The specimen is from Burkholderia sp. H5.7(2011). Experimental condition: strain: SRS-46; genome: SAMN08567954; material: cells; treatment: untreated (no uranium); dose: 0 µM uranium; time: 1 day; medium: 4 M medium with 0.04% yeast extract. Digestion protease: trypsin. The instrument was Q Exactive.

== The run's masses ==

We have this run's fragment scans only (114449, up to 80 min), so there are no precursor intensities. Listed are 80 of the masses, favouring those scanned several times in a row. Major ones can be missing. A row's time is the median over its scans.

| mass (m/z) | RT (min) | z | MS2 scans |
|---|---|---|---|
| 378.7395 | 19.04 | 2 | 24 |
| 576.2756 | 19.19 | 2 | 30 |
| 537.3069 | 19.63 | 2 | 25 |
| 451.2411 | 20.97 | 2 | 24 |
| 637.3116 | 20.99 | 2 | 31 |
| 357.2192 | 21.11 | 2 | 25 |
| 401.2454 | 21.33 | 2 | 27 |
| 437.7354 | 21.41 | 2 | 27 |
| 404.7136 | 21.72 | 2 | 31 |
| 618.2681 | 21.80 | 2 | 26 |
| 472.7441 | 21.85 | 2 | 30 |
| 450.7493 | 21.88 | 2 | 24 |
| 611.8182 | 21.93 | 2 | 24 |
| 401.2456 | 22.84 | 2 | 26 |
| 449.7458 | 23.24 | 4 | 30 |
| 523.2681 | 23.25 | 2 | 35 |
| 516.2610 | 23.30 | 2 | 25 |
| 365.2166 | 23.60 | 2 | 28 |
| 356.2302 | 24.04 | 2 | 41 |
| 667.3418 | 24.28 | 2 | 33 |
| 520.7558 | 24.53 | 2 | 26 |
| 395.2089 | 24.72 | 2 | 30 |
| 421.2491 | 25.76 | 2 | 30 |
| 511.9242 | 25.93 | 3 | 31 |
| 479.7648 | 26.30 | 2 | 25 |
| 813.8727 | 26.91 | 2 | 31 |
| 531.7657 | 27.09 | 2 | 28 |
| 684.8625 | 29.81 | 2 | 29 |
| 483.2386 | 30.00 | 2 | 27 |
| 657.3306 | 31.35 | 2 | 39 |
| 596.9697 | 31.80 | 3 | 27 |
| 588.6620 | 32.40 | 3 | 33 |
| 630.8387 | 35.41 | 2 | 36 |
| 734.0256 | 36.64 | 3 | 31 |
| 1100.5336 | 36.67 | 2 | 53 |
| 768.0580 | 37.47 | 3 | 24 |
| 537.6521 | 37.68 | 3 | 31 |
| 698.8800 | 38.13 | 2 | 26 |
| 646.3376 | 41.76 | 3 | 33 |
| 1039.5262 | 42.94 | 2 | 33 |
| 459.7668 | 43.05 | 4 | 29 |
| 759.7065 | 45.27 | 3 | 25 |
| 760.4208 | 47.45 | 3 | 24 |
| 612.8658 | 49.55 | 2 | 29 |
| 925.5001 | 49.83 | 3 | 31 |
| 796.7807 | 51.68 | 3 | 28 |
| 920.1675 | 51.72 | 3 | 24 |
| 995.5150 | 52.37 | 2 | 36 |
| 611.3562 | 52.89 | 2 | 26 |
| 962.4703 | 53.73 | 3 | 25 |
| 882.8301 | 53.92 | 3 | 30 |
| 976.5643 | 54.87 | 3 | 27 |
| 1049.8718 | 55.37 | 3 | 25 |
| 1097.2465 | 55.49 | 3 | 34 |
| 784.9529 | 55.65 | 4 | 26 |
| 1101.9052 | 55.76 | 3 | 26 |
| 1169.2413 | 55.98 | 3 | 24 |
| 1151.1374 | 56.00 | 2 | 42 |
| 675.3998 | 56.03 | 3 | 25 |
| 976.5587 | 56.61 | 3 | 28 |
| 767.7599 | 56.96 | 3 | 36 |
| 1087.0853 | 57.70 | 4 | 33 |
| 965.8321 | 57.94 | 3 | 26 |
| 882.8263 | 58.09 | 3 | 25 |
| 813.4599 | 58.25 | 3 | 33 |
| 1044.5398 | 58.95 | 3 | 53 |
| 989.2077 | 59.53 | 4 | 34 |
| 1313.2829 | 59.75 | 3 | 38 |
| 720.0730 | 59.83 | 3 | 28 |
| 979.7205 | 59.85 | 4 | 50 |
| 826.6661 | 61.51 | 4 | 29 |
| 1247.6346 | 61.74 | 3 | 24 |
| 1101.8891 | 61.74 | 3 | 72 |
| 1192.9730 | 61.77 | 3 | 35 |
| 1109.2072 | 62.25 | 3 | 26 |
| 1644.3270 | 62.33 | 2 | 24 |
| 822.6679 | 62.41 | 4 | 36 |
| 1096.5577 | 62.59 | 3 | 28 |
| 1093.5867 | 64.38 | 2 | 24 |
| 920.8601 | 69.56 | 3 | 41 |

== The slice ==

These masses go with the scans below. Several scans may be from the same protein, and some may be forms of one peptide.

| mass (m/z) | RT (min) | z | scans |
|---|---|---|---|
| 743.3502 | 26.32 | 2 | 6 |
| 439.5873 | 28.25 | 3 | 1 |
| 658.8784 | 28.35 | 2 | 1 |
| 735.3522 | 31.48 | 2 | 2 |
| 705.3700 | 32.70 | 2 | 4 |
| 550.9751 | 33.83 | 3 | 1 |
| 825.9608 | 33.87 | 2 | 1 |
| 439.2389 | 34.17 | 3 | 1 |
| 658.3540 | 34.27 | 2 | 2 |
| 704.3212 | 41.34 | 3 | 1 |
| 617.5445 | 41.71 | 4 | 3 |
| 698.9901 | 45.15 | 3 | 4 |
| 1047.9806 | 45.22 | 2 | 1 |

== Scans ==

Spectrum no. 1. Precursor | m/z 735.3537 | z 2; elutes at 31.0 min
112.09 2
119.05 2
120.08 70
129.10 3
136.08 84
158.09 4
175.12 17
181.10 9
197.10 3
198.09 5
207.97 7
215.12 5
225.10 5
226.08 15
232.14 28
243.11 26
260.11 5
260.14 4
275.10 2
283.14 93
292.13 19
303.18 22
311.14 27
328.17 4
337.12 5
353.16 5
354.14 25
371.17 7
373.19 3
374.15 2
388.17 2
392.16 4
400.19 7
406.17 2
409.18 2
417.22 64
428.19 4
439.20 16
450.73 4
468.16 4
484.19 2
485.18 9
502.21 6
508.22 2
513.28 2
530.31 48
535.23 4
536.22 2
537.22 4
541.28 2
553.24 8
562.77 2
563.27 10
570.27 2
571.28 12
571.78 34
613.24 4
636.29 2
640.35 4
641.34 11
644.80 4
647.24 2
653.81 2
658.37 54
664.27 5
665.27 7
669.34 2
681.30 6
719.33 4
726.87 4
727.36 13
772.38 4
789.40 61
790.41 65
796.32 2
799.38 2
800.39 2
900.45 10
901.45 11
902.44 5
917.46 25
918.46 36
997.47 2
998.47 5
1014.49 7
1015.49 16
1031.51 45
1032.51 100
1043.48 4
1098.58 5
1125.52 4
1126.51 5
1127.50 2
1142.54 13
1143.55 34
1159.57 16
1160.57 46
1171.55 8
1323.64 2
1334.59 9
What it could be:
  FYQNQMQINAGR, probability 99%
Peak identities:
283.14: a2
136.08: Imm-Y
120.08: Imm-F
417.22: y4
789.40: y7
658.37: y6
530.31: y5
1031.51: y9
232.14: y2
311.14: b2
243.11: int QN
917.46: y8
303.18: y3
292.13: int YQ
175.12: y1
439.20: b3
1159.57: y10
1142.54: y10-NH3
641.34: y6-NH3
901.45: y8-NH3 isotope
900.45: y8-NH3
553.24: b4
400.19: y4-NH3
1014.49: y9-NH3
681.30: b5
502.21: int QNQM
215.12: y2-NH3
664.27: b5-NH3
260.11: int QM
535.23: b4-H2O
158.09: y1-NH3
772.38: y7-NH3
373.19: int MQI
406.17: int YQN
513.28: y5-NH3
536.22: b4-NH3
388.17: int QMQ
374.15: int NQM
112.09: Imm-R-NH3

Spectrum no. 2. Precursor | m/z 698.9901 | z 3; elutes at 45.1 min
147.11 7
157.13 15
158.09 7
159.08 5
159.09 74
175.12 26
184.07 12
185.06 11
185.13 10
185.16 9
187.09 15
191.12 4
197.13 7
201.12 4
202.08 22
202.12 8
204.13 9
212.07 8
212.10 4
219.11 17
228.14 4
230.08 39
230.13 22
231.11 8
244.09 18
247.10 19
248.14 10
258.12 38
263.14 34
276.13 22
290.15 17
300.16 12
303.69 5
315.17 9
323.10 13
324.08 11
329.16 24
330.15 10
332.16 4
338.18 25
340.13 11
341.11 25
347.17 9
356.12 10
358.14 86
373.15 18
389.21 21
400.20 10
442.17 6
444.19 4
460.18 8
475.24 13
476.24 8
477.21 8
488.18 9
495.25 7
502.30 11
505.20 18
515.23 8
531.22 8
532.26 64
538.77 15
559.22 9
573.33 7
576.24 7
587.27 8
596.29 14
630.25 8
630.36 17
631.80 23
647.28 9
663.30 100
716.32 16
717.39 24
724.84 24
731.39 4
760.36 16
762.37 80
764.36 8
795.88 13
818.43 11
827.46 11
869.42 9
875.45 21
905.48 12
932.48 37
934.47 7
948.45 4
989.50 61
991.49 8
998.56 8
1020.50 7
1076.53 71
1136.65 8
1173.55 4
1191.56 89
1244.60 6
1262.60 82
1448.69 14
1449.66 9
What it could be:
  NDQFAAWADSGGLVMGHYR, probability 99%
Peak identities:
663.30: y5
1191.56: y11
358.14: b3
1262.60: y12
762.37: y6
159.09: Imm-W
1076.53: y10
532.26: y4
989.50: y9
230.08: b2
258.12: y4-NH3^2
932.48: y8
175.12: y1
338.18: y2
341.11: b3-NH3
724.84: y13^2
329.16: int AAW
631.80: y12^2
202.08: a2
276.13: int QF
875.45: y7
505.20: b4
244.09: int DQ
219.11: int FA
290.15: int FAA
760.36: y14^2
716.32: y13-NH3^2
538.77: y10^2
1448.69: y13
596.29: y11^2
475.24: y3
795.88: y15^2
340.13: b3-H2O
400.20: int AAWA
330.15: a3
248.14: int QF-CO
488.18: b4-NH3
347.17: int QFA
647.28: b6
315.17: int SGGL
559.22: b5-NH3
869.42: y16^2
477.21: a4
212.07: b2-H2O
630.25: b6-NH3
460.18: int WADS
576.24: b5
495.25: y9^2
158.09: y1-NH3
191.12: int FA-CO
228.14: int GGL
1173.55: y11-H2O
444.19: int AWAD
332.16: y5^2

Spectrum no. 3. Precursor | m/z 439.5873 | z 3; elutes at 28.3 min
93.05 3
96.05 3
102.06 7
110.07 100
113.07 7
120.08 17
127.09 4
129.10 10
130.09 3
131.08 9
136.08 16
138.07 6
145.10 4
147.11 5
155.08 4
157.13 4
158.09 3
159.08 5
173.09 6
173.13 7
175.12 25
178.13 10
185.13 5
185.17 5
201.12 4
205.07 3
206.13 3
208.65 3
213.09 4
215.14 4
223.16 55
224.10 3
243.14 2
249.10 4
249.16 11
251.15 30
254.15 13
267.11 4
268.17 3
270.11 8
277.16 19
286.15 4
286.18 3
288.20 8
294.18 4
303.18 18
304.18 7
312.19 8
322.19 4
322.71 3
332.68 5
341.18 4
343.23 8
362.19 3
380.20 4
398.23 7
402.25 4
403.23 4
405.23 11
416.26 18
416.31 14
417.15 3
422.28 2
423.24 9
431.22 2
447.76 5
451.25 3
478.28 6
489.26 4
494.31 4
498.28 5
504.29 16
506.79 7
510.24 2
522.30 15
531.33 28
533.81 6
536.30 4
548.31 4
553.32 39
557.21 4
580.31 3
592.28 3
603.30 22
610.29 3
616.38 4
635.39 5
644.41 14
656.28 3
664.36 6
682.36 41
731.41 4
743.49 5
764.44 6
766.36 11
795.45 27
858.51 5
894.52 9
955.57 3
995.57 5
What it could be:
  HIATVIEHIQR, probability 99%
Peak identities:
110.07: Imm-H
223.16: a2
682.36: y5
553.32: y4
251.15: b2
795.45: y6
175.12: y1
277.16: y4^2
303.18: y2
416.26: y3
504.29: b5-H2O
522.30: b5
405.23: b4-H2O
423.24: b4
894.52: y7
398.23: y6^2
102.06: Imm-E
173.13: int TV-CO
304.18: b3-H2O
533.81: y9^2
764.44: b7
664.36: y5-H2O
173.09: int AT
185.13: int IA
995.57: y8
332.68: y5-H2O^2
447.76: y7^2
498.28: y8^2
635.39: b6
322.19: b3
201.12: int TV
267.11: int EH
494.31: a5
536.30: y4-NH3
157.13: int IA-CO
249.10: int EH-H2O
155.08: int AT-H2O
215.14: int IE-CO
145.10: int AT-CO
451.25: b8^2
158.09: y1-NH3
243.14: int IE

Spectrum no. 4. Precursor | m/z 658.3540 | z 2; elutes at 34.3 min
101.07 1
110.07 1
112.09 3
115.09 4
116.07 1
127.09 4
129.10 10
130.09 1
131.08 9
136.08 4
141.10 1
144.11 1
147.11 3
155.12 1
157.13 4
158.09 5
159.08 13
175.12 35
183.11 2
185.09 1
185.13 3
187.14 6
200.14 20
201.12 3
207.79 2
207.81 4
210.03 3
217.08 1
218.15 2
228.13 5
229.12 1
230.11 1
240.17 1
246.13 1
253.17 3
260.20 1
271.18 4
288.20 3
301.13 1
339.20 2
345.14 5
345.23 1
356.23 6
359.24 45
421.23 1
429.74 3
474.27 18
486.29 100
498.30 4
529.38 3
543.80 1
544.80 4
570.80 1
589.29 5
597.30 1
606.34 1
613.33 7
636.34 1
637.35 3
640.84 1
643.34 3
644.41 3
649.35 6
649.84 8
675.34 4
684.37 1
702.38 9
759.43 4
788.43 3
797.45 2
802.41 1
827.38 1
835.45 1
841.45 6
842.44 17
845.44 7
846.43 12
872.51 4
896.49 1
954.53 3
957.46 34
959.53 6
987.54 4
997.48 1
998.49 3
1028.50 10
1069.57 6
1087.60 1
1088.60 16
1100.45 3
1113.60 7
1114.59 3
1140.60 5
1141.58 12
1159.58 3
What it could be:
  SAADLRLDDALR, probability 99%
Peak identities:
486.29: y8^2
359.24: y3
175.12: y1
957.46: b9
474.27: y4
842.44: b8
159.08: b2
1141.58: b11
1028.50: b10
702.38: y6
131.08: a2
649.84: p-NH3^2
649.35: p-H2O^2
841.45: y7-NH3
1069.57: y9-NH3
1140.60: y10-NH3
158.09: y1-NH3
589.29: y5
345.14: b4
157.13: int AL-CO
271.18: y2-NH3
498.30: int DLRL
185.13: int AL
201.12: int DL-CO
429.74: y7^2
112.09: Imm-R-NH3
288.20: y2
954.53: y8-NH3
543.80: y9^2
570.80: y10-NH3^2
230.11: b3
684.37: y6-H2O
597.30: b6-NH3
229.12: int DL
421.23: y7-NH3^2

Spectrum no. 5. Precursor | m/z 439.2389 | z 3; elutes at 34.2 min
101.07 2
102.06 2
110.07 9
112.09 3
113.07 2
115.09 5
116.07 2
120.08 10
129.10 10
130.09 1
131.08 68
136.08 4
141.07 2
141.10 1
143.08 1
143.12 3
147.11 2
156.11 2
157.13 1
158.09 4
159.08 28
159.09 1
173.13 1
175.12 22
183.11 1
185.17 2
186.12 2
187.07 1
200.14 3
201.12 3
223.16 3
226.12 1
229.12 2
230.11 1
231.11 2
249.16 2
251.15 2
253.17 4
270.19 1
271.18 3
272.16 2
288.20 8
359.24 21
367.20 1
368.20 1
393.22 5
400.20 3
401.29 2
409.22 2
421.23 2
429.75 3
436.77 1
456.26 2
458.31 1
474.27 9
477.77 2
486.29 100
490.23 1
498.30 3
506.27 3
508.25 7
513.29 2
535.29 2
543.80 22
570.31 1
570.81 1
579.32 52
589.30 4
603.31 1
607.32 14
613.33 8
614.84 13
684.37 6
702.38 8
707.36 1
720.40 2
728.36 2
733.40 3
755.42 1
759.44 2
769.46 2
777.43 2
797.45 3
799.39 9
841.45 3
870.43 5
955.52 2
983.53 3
Same neutral mass as scan 4, in a different charge state and at about the same time. Shared peaks include scan 4's y2, y3, y4, y5, y6, y7^2, y8^2 and y9^2.
What it could be:
  SAADLRLDDALR, probability 99%
Peak identities:
486.29: y8^2
131.08: a2
579.32: y10^2
159.08: b2
175.12: y1
543.80: y9^2
359.24: y3
614.84: y11^2
474.27: y4
288.20: y2
702.38: y6
684.37: y6-H2O
115.09: int AA-CO
158.09: y1-NH3
589.30: y5
498.30: int DLRL
201.12: int DL-CO
429.75: y7^2
112.09: Imm-R-NH3
841.45: y7-NH3
271.18: y2-NH3
477.77: y8-NH3^2
456.26: y4-H2O
421.23: y7-NH3^2
141.07: b2-H2O
229.12: int DL
535.29: y9-NH3^2
187.07: int AD
230.11: b3
570.81: y10-NH3^2
143.08: int AA
270.19: y2-H2O
570.31: y10-H2O^2

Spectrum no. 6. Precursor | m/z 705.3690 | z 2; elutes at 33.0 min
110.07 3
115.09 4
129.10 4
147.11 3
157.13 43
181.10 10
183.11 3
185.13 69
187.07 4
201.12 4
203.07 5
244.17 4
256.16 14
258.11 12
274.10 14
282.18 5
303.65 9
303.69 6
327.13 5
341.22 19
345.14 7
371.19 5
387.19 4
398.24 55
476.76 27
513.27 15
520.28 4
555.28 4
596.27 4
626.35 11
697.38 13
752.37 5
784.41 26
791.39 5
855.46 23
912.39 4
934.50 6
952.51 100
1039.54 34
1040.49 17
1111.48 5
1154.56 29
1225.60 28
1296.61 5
What it could be:
  LAADSPASALDGPPK, probability 99%
Peak identities:
952.51: y10
185.13: b2
398.24: y4
157.13: a2
1039.54: y11
1154.56: y12
1225.60: y13
476.76: y10^2
784.41: y8
855.46: y9
341.22: y3
513.27: y5
274.10: int ADS
256.16: b3
697.38: y7
258.11: int AAD
626.35: y6
345.14: int AADS
934.50: y10-H2O
371.19: b4
203.07: int DS
555.28: b6
244.17: y2
387.19: int SALD
520.28: y11^2
129.10: y1-H2O
187.07: int AD
147.11: y1

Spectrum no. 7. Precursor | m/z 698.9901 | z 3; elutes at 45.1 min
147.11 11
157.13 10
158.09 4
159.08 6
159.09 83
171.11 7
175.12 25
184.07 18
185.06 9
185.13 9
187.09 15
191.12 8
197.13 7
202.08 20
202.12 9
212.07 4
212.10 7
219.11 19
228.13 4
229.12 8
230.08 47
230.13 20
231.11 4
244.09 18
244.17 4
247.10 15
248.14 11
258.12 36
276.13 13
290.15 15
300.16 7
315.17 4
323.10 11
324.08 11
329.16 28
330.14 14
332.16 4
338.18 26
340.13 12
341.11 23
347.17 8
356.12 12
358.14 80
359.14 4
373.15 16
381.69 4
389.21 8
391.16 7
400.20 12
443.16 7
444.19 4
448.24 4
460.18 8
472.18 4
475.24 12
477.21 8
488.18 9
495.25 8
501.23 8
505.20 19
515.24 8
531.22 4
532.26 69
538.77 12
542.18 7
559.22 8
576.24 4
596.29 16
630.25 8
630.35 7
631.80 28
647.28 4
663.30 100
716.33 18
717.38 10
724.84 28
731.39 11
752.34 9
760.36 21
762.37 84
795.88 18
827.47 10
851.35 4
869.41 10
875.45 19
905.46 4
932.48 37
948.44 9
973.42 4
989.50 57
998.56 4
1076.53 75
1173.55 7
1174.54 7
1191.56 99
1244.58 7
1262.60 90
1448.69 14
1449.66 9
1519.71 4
The same precursor as scan 2 and at about the same time. The peaks in common include that scan's y11, y11^2, y12, y12^2, y13^2, y14^2, y15^2 and y16^2.
What it could be:
  NDQFAAWADSGGLVMGHYR, probability 99%
Peak identities:
663.30: y5
1191.56: y11
1262.60: y12
762.37: y6
159.09: Imm-W
358.14: b3
1076.53: y10
532.26: y4
989.50: y9
230.08: b2
932.48: y8
258.12: y4-NH3^2
631.80: y12^2
329.16: int AAW
724.84: y13^2
338.18: y2
175.12: y1
341.11: b3-NH3
760.36: y14^2
202.08: a2
219.11: int FA
505.20: b4
875.45: y7
244.09: int DQ
716.33: y13-NH3^2
795.88: y15^2
596.29: y11^2
373.15: int WAD
290.15: int FAA
330.14: a3
276.13: int QF
475.24: y3
400.20: int AAWA
340.13: b3-H2O
538.77: y10^2
248.14: int QF-CO
869.41: y16^2
488.18: b4-NH3
460.18: int WADS
347.17: int QFA
559.22: b5-NH3
495.25: y9^2
515.24: y4-NH3
630.25: b6-NH3
477.21: a4
191.12: int FA-CO
391.16: int DQF
171.11: int GL
1244.58: y12-H2O
1173.55: y11-H2O
1174.54: y11-NH3
315.17: int SGGL
228.13: int GGL
381.69: y6^2
444.19: int AWAD
158.09: y1-NH3
647.28: b6
1519.71: y14
332.16: y5^2
212.07: b2-H2O
576.24: b5

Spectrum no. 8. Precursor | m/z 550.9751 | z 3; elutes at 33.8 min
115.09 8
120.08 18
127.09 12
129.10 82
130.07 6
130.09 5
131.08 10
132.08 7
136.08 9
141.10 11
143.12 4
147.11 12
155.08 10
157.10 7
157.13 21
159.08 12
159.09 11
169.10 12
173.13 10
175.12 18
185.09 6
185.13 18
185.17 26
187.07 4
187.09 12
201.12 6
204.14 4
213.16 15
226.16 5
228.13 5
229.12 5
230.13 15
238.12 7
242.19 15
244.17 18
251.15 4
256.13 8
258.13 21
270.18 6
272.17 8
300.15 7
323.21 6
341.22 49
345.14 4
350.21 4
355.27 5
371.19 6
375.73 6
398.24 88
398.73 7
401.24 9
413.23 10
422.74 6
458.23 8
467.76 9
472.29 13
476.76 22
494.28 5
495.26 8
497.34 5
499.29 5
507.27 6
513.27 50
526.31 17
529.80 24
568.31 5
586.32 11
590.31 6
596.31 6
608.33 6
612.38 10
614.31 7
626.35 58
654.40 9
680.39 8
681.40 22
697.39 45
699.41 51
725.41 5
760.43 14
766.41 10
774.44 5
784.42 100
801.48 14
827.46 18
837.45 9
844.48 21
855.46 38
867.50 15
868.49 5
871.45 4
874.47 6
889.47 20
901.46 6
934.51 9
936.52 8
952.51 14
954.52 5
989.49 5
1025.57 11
Against scan 6, the neutral mass is about 241.18 Da heavier. The peaks in common include that scan's y4, y5, y6, y7, y8, y9, y10 and y10^2. Shifted by that mass: that scan's b3 to 497.34 (b5 here).
What it could be:
  LKLAADSPASALDGPPK, probability 99%
Peak identities:
784.42: y8
398.24: y4
129.10: y1-H2O
626.35: y6
699.41: b7
513.27: y5
341.22: y3
697.39: y7
855.46: y9
681.40: b7-H2O
476.76: y10^2
157.13: int LA-CO
185.13: int LA
244.17: y2
242.19: b2
867.50: b9
952.51: y10
159.08: int AS
169.10: int PA
147.11: y1
127.09: int GP-CO
141.10: int PA-CO
1025.57: b11
131.08: int AS-CO
766.41: y8-H2O
155.08: int GP
837.45: y9-H2O
467.76: y10-H2O^2
934.51: y10-H2O
936.52: b10-H2O
256.13: int SPA
495.26: y5-H2O
157.10: int SP-CO
238.12: int SPA-H2O
300.15: int ALD
398.73: b8^2
323.21: y3-H2O
185.09: int SP
371.19: int LAAD
201.12: int LD-CO
497.34: b5
226.16: y2-H2O
355.27: b3
130.09: y1-NH3
229.12: int LD
345.14: int AADS
350.21: b7^2
187.07: int AD

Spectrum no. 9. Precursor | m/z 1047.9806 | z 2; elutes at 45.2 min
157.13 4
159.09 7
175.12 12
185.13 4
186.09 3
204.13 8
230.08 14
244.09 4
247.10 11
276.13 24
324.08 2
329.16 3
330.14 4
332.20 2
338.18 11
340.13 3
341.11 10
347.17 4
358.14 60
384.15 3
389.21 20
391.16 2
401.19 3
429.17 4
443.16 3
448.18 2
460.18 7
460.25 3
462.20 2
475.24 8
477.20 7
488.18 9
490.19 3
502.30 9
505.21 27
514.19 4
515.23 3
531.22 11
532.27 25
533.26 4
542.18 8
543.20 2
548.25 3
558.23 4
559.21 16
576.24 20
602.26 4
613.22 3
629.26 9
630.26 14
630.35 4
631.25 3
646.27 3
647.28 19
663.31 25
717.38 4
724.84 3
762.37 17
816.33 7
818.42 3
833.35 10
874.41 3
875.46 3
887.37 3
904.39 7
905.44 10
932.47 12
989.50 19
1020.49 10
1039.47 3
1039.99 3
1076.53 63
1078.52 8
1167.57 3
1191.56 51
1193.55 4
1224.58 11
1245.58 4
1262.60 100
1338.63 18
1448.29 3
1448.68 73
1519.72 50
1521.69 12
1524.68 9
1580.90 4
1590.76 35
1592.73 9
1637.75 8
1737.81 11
Same neutral mass as scan 2, at another charge and at about the same time. The peaks in common include scan 2's y7, y8, y9, y10, y11, y12, y13 and y13^2.
What it could be:
  NDQFAAWADSGGLVMGHYR, probability 99%
Peak identities:
1262.60: y12
1448.68: y13
1076.53: y10
358.14: b3
1191.56: y11
1519.72: y14
1590.76: y15
505.21: b4
663.31: y5
532.27: y4
276.13: int QF
576.24: b5
647.28: b6
989.50: y9
762.37: y6
559.21: b5-NH3
630.26: b6-NH3
230.08: b2
932.47: y8
175.12: y1
1737.81: y16
338.18: y2
341.11: b3-NH3
833.35: b7
488.18: b4-NH3
475.24: y3
159.09: Imm-W
904.39: b8
460.18: int WADS
816.33: b7-NH3
330.14: a3
1245.58: y12-NH3
244.09: int DQ
347.17: int QFA
558.23: b5-H2O
875.46: y7
724.84: y13^2
887.37: b8-NH3
340.13: b3-H2O
1039.47: p-NH3^2
462.20: int DQFA
391.16: int DQF

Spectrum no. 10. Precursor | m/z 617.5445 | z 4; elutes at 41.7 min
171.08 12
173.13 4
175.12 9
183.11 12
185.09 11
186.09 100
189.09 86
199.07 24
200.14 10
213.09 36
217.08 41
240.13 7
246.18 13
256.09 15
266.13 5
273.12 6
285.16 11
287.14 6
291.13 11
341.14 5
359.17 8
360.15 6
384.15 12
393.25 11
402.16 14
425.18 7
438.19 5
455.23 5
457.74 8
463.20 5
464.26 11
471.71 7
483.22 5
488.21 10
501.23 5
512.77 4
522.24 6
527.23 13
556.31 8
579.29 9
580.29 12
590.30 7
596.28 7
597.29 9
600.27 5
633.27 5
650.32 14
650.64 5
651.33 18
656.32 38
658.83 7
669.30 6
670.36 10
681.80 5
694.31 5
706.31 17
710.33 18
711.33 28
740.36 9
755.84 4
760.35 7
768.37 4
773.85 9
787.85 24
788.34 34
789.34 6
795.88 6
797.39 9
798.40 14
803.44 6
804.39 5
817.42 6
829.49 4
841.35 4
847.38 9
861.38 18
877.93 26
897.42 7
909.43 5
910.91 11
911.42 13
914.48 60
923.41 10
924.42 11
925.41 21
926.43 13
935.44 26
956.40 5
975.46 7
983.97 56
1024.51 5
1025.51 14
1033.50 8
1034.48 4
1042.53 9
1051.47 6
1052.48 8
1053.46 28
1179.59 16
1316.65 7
What it could be: no peptide assigned

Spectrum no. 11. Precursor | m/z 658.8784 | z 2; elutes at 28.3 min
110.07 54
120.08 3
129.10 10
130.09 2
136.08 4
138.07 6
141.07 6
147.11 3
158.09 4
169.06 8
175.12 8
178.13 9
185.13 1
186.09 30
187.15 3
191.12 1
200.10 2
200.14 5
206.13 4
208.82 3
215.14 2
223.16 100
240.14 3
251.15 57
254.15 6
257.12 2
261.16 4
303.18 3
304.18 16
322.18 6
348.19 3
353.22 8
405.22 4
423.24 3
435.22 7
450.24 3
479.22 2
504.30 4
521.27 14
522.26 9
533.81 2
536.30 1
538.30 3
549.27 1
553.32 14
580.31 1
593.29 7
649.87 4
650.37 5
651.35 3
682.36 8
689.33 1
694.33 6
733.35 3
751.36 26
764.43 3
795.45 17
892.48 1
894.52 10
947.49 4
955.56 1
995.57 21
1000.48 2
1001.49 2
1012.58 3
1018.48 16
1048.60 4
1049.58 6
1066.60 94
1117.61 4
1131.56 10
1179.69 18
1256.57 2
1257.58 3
The same neutral mass as scan 3, at another charge and at about the same time. The peaks in common include scan 3's y1, y2, y4, y5, y6, y7, y8 and y9^2.
What it could be:
  HIATVIEHIQR, probability 99%
Peak identities:
223.16: a2
1066.60: y9
251.15: b2
110.07: Imm-H
995.57: y8
1179.69: y10
795.45: y6
304.18: b3-H2O
553.32: y4
894.52: y7
175.12: y1
682.36: y5
1049.58: y9-NH3
322.18: b3
650.37: p-H2O^2 isotope
158.09: y1-NH3
405.22: b4-H2O
504.30: b5-H2O
1048.60: y9-H2O
649.87: p-H2O^2
423.24: b4
764.43: b7
303.18: y2
533.81: y9^2
185.13: int IA
536.30: y4-NH3

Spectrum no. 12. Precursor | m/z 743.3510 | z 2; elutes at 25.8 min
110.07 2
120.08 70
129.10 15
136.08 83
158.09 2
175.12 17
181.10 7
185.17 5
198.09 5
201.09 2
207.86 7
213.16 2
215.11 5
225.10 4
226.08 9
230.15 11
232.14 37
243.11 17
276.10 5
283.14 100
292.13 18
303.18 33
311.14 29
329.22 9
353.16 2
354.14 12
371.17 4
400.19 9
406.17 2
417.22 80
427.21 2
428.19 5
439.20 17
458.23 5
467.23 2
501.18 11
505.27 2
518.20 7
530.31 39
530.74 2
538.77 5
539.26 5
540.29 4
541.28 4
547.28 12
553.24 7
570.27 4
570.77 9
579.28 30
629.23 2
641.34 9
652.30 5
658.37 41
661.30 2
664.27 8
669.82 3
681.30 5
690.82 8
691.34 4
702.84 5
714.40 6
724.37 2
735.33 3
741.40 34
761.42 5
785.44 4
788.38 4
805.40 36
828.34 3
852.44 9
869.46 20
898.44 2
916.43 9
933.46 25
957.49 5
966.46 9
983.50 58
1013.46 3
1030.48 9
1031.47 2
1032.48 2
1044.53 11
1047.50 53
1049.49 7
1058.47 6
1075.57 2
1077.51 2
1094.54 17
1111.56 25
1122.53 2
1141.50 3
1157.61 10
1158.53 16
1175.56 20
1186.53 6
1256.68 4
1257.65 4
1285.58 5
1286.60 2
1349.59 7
Relative to scan 1, this peptide measures about 15.99 Da heavier. Shared peaks include scan 1's b4, b5, y1, y2, y3, y4, y5 and y6. Shifted by that mass: scan 1's y7 to 805.40, y8 to 933.46, y9 to 1047.50, y10 to 1175.56.
What it could be:
  FYQNQM(+15.99)QINAGR, probability 99%
Peak identities:
283.14: a2
136.08: Imm-Y
417.22: y4
120.08: Imm-F
983.50: y9-CH4SO
1047.50: y9
658.37: y6
530.31: y5
232.14: y2
805.40: y7
741.40: y7-CH4SO
303.18: y3
311.14: b2
933.46: y8
1111.56: y10-CH4SO
869.46: y8-CH4SO
1175.56: y10
292.13: int YQ
439.20: b3
175.12: y1
243.11: int QN
1158.53: y10-NH3
641.34: y6-NH3
1030.48: y9-NH3
400.19: y4-NH3
916.43: y8-NH3
664.27: b5-NH3
518.20: int QNQM(+15.99)
553.24: b4
681.30: b5
276.10: int QM(+15.99)
215.11: y2-NH3
371.17: int QNQ
788.38: y7-NH3
669.82: y11^2
828.34: b6
467.23: y8^2
406.17: int YQN
661.30: y11-NH3^2
158.09: y1-NH3

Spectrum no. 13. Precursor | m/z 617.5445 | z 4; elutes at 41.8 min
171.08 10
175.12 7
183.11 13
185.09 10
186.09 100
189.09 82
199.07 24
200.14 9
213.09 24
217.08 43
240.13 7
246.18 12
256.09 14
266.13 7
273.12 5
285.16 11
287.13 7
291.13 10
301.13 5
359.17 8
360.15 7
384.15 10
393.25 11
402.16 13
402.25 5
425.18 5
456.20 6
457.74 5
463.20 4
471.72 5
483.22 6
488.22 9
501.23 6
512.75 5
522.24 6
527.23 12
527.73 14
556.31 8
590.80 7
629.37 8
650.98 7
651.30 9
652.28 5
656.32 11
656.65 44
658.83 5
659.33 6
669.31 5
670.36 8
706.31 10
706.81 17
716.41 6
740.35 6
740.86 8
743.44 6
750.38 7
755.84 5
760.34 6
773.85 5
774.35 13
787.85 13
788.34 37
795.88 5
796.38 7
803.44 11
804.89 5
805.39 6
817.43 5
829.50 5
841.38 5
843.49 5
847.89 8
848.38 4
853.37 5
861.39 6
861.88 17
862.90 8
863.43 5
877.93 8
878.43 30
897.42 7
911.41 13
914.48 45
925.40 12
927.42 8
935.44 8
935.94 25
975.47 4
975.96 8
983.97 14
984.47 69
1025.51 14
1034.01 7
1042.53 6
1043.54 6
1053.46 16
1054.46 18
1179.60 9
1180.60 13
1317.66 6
What it could be: unassigned

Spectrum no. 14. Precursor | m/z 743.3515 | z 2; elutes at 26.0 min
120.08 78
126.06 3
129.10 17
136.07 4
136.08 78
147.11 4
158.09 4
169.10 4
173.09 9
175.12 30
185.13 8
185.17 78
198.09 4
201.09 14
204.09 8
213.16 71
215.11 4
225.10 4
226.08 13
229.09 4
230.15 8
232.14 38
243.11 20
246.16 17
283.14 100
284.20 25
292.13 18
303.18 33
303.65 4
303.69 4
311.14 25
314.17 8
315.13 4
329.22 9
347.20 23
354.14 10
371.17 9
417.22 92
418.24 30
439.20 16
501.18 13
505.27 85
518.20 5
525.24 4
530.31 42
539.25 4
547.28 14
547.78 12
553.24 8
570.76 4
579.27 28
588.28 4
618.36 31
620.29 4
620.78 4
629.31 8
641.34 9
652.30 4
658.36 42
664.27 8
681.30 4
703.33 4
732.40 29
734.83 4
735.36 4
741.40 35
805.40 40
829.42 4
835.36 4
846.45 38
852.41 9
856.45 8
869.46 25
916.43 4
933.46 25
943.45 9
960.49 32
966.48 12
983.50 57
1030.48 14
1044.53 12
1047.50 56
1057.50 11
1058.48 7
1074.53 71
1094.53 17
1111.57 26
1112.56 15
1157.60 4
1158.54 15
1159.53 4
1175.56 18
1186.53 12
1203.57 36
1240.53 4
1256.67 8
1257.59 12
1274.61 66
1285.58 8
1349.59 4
Same precursor as scan 12 and at about the same time. Recurring here: scan 12's y3, y4, y5, y6, y7, y8, y9 and y10.
What it could be:
  FYQNQM(+15.99)QINAGR, probability 99%
Peak identities:
283.14: a2
417.22: y4
120.08: Imm-F
136.08: Imm-Y
983.50: y9-CH4SO
1047.50: y9
530.31: y5
658.36: y6
805.40: y7
232.14: y2
741.40: y7-CH4SO
303.18: y3
175.12: y1
933.46: y8
869.46: y8-CH4SO
311.14: b2
243.11: int NAG
1175.56: y10
439.20: b3
1158.54: y10-NH3
1030.48: y9-NH3
371.17: int QNQ
641.34: y6-NH3
553.24: b4
664.27: b5-NH3
518.20: int QNQM(+15.99)
681.30: b5
916.43: y8-NH3
525.24: a4
158.09: y1-NH3
588.28: y10^2
734.83: p-NH3^2
215.11: y2-NH3
Probable co-eluting peptide: VLAENNNNISATAR, charge 2, m/z 743.88; its peaks: b2 213.16, y2 246.16, b3 284.20, y3 347.20, y4 418.24, y5 505.27, y6 618.36, y7 732.40, y8 846.45, y9 960.49, y10 1074.53, y11 1203.57, y12 1274.61

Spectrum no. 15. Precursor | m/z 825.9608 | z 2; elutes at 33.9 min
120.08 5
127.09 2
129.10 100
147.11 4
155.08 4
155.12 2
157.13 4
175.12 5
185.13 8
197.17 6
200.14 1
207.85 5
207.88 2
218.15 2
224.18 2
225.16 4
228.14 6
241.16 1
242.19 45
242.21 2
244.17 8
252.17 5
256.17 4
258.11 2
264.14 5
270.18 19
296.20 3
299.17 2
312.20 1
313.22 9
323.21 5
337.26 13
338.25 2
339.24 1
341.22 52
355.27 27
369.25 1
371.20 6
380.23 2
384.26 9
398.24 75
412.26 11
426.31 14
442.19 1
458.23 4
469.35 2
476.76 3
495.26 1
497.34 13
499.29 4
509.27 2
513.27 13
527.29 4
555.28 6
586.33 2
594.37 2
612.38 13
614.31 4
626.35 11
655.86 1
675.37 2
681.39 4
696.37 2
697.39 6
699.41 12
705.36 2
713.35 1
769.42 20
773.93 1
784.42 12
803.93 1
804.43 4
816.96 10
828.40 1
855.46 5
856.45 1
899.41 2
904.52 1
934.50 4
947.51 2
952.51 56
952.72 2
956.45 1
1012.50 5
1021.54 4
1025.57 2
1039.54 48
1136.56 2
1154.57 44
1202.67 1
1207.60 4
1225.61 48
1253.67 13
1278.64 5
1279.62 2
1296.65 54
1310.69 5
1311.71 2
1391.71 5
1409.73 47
The same neutral mass as scan 8, in a different charge state and at about the same time. The peaks in common include scan 8's y4, y5, y6, y7, y8, y9, y10 and y10^2.
What it could be:
  LKLAADSPASALDGPPK, probability 99%
Peak identities:
129.10: y1-H2O
398.24: y4
952.51: y10
1296.65: y14
341.22: y3
1039.54: y11
1225.61: y13
1409.73: y15
242.19: b2
1154.57: y12
355.27: b3
769.42: y16^2
426.31: b4
337.26: b3-H2O
612.38: b6
497.34: b5
1253.67: b13
513.27: y5
784.42: y8
699.41: b7
626.35: y6
816.96: p-H2O^2
384.26: int KLAA
313.22: int KLA
244.17: y2
185.13: int LA
697.39: y7
555.28: int PASALD
371.20: int LAAD
855.46: y9
1391.71: y15-H2O
1310.69: b14
323.21: y3-H2O
1278.64: y14-H2O
1207.60: y13-H2O
1021.54: y11-H2O
155.08: int GP
681.39: b7-H2O
147.11: y1
934.50: y10-H2O
157.13: int LA-CO
225.16: b2-NH3
256.17: int LAA
476.76: y10^2
1136.56: y12-H2O
469.35: a5
127.09: int GP-CO
705.36: y15^2
696.37: y15-H2O^2
594.37: b6-H2O
224.18: b2-H2O
338.25: b3-NH3
1279.62: y14-NH3
258.11: int AAD
1025.57: b11
495.26: y5-H2O
655.86: b14^2

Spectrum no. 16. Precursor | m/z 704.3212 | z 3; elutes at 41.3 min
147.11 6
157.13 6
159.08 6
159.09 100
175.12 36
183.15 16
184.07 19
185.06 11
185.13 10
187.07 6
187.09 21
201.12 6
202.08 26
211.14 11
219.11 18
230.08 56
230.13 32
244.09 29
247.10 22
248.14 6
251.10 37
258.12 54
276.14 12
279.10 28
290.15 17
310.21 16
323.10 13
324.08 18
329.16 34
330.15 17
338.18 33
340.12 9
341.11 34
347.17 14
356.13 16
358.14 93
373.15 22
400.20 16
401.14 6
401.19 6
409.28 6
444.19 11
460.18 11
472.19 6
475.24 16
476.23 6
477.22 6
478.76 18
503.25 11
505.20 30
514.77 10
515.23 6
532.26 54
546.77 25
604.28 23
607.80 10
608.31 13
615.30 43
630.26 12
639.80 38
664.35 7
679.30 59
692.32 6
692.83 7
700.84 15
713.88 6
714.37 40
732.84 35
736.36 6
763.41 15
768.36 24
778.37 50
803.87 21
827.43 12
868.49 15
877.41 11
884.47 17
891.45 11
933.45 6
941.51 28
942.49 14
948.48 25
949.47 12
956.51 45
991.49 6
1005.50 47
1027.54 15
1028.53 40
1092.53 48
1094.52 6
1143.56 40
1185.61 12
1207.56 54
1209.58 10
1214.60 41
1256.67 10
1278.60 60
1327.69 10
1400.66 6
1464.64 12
Relative to scan 2, this peptide measures about 15.99 Da heavier. Recurring here: that scan's b2, b3, b4, y1, y2, y3 and y4. Shifted by that mass: that scan's y5 to 679.30, y6 to 778.37, y7 to 891.45, y8 to 948.48, y9 to 1005.50.
What it could be:
  NDQFAAWADSGGLVM(+15.99)GHYR, probability 99%
Peak identities:
159.09: Imm-W
358.14: b3
1278.60: y12
679.30: y5
230.08: b2
258.12: y4-NH3^2
532.26: y4
1207.56: y11
778.37: y6
1092.53: y10
1005.50: y9
615.30: y5-CH4SO
1214.60: y12-CH4SO
1143.56: y11-CH4SO
714.37: y6-CH4SO
1028.53: y10-CH4SO
639.80: y12^2
175.12: y1
732.84: y13^2
341.11: b3-NH3
329.16: int AAW
338.18: y2
505.20: b4
244.09: int DQ
202.08: a2
546.77: y10^2
948.48: y8
768.36: y14^2
604.28: y11^2
803.87: y15^2
219.11: int FA
884.47: y8-CH4SO
330.15: a3
290.15: int FAA
400.20: int AAWA
475.24: y3
700.84: y13-CH4SO^2
347.17: int QFA
608.31: y12-CH4SO^2 isotope
276.14: int QF
630.26: b6-NH3
891.45: y7
503.25: y9^2
460.18: int WADS
444.19: int AWAD
877.41: y16^2
607.80: y12-CH4SO^2
514.77: y10-CH4SO^2
340.12: b3-H2O
248.14: int QF-CO
159.08: int AD-CO
515.23: y4-NH3
187.07: int AD
736.36: y14-CH4SO^2

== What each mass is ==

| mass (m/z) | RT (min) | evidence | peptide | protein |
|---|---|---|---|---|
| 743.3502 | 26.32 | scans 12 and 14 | FYQNQM(+15.99)QINAGR | phospholipase C (A0A102JVJ1) |
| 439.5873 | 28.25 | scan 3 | HIATVIEHIQR | a variant or close relative of phospholipase C (A0A102JVJ1) |
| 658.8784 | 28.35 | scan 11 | HIATVIEHIQR | a variant or close relative of phospholipase C (A0A102JVJ1) |
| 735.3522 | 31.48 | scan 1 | FYQNQMQINAGR | phospholipase C (A0A102JVJ1) |
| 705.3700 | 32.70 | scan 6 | LAADSPASALDGPPK | phospholipase C (A0A102JVJ1) |
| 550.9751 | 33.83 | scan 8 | LKLAADSPASALDGPPK | phospholipase C (A0A102JVJ1) |
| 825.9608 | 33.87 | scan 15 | LKLAADSPASALDGPPK | phospholipase C (A0A102JVJ1) |
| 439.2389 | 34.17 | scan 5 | SAADLRLDDALR | phospholipase C (A0A102JVJ1) |
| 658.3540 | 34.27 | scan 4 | SAADLRLDDALR | phospholipase C (A0A102JVJ1) |
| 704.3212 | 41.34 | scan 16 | NDQFAAWADSGGLVM(+15.99)GHYR | a variant or close relative of phospholipase C (A0A102JVJ1) |
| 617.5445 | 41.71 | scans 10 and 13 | no label | - |
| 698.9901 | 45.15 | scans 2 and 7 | NDQFAAWADSGGLVMGHYR | a variant or close relative of phospholipase C (A0A102JVJ1) |
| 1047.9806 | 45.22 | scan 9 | NDQFAAWADSGGLVMGHYR | a variant or close relative of phospholipase C (A0A102JVJ1) |

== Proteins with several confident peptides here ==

- Scans 1, 2, 3, 4, 5, 6, 7, 8, 9, 11, 12, 14, 15 and 16: 6 peptides of phospholipase C (WI38_32215, A0A102JVJ1, Burkholderia ubonensis) or of its close relatives.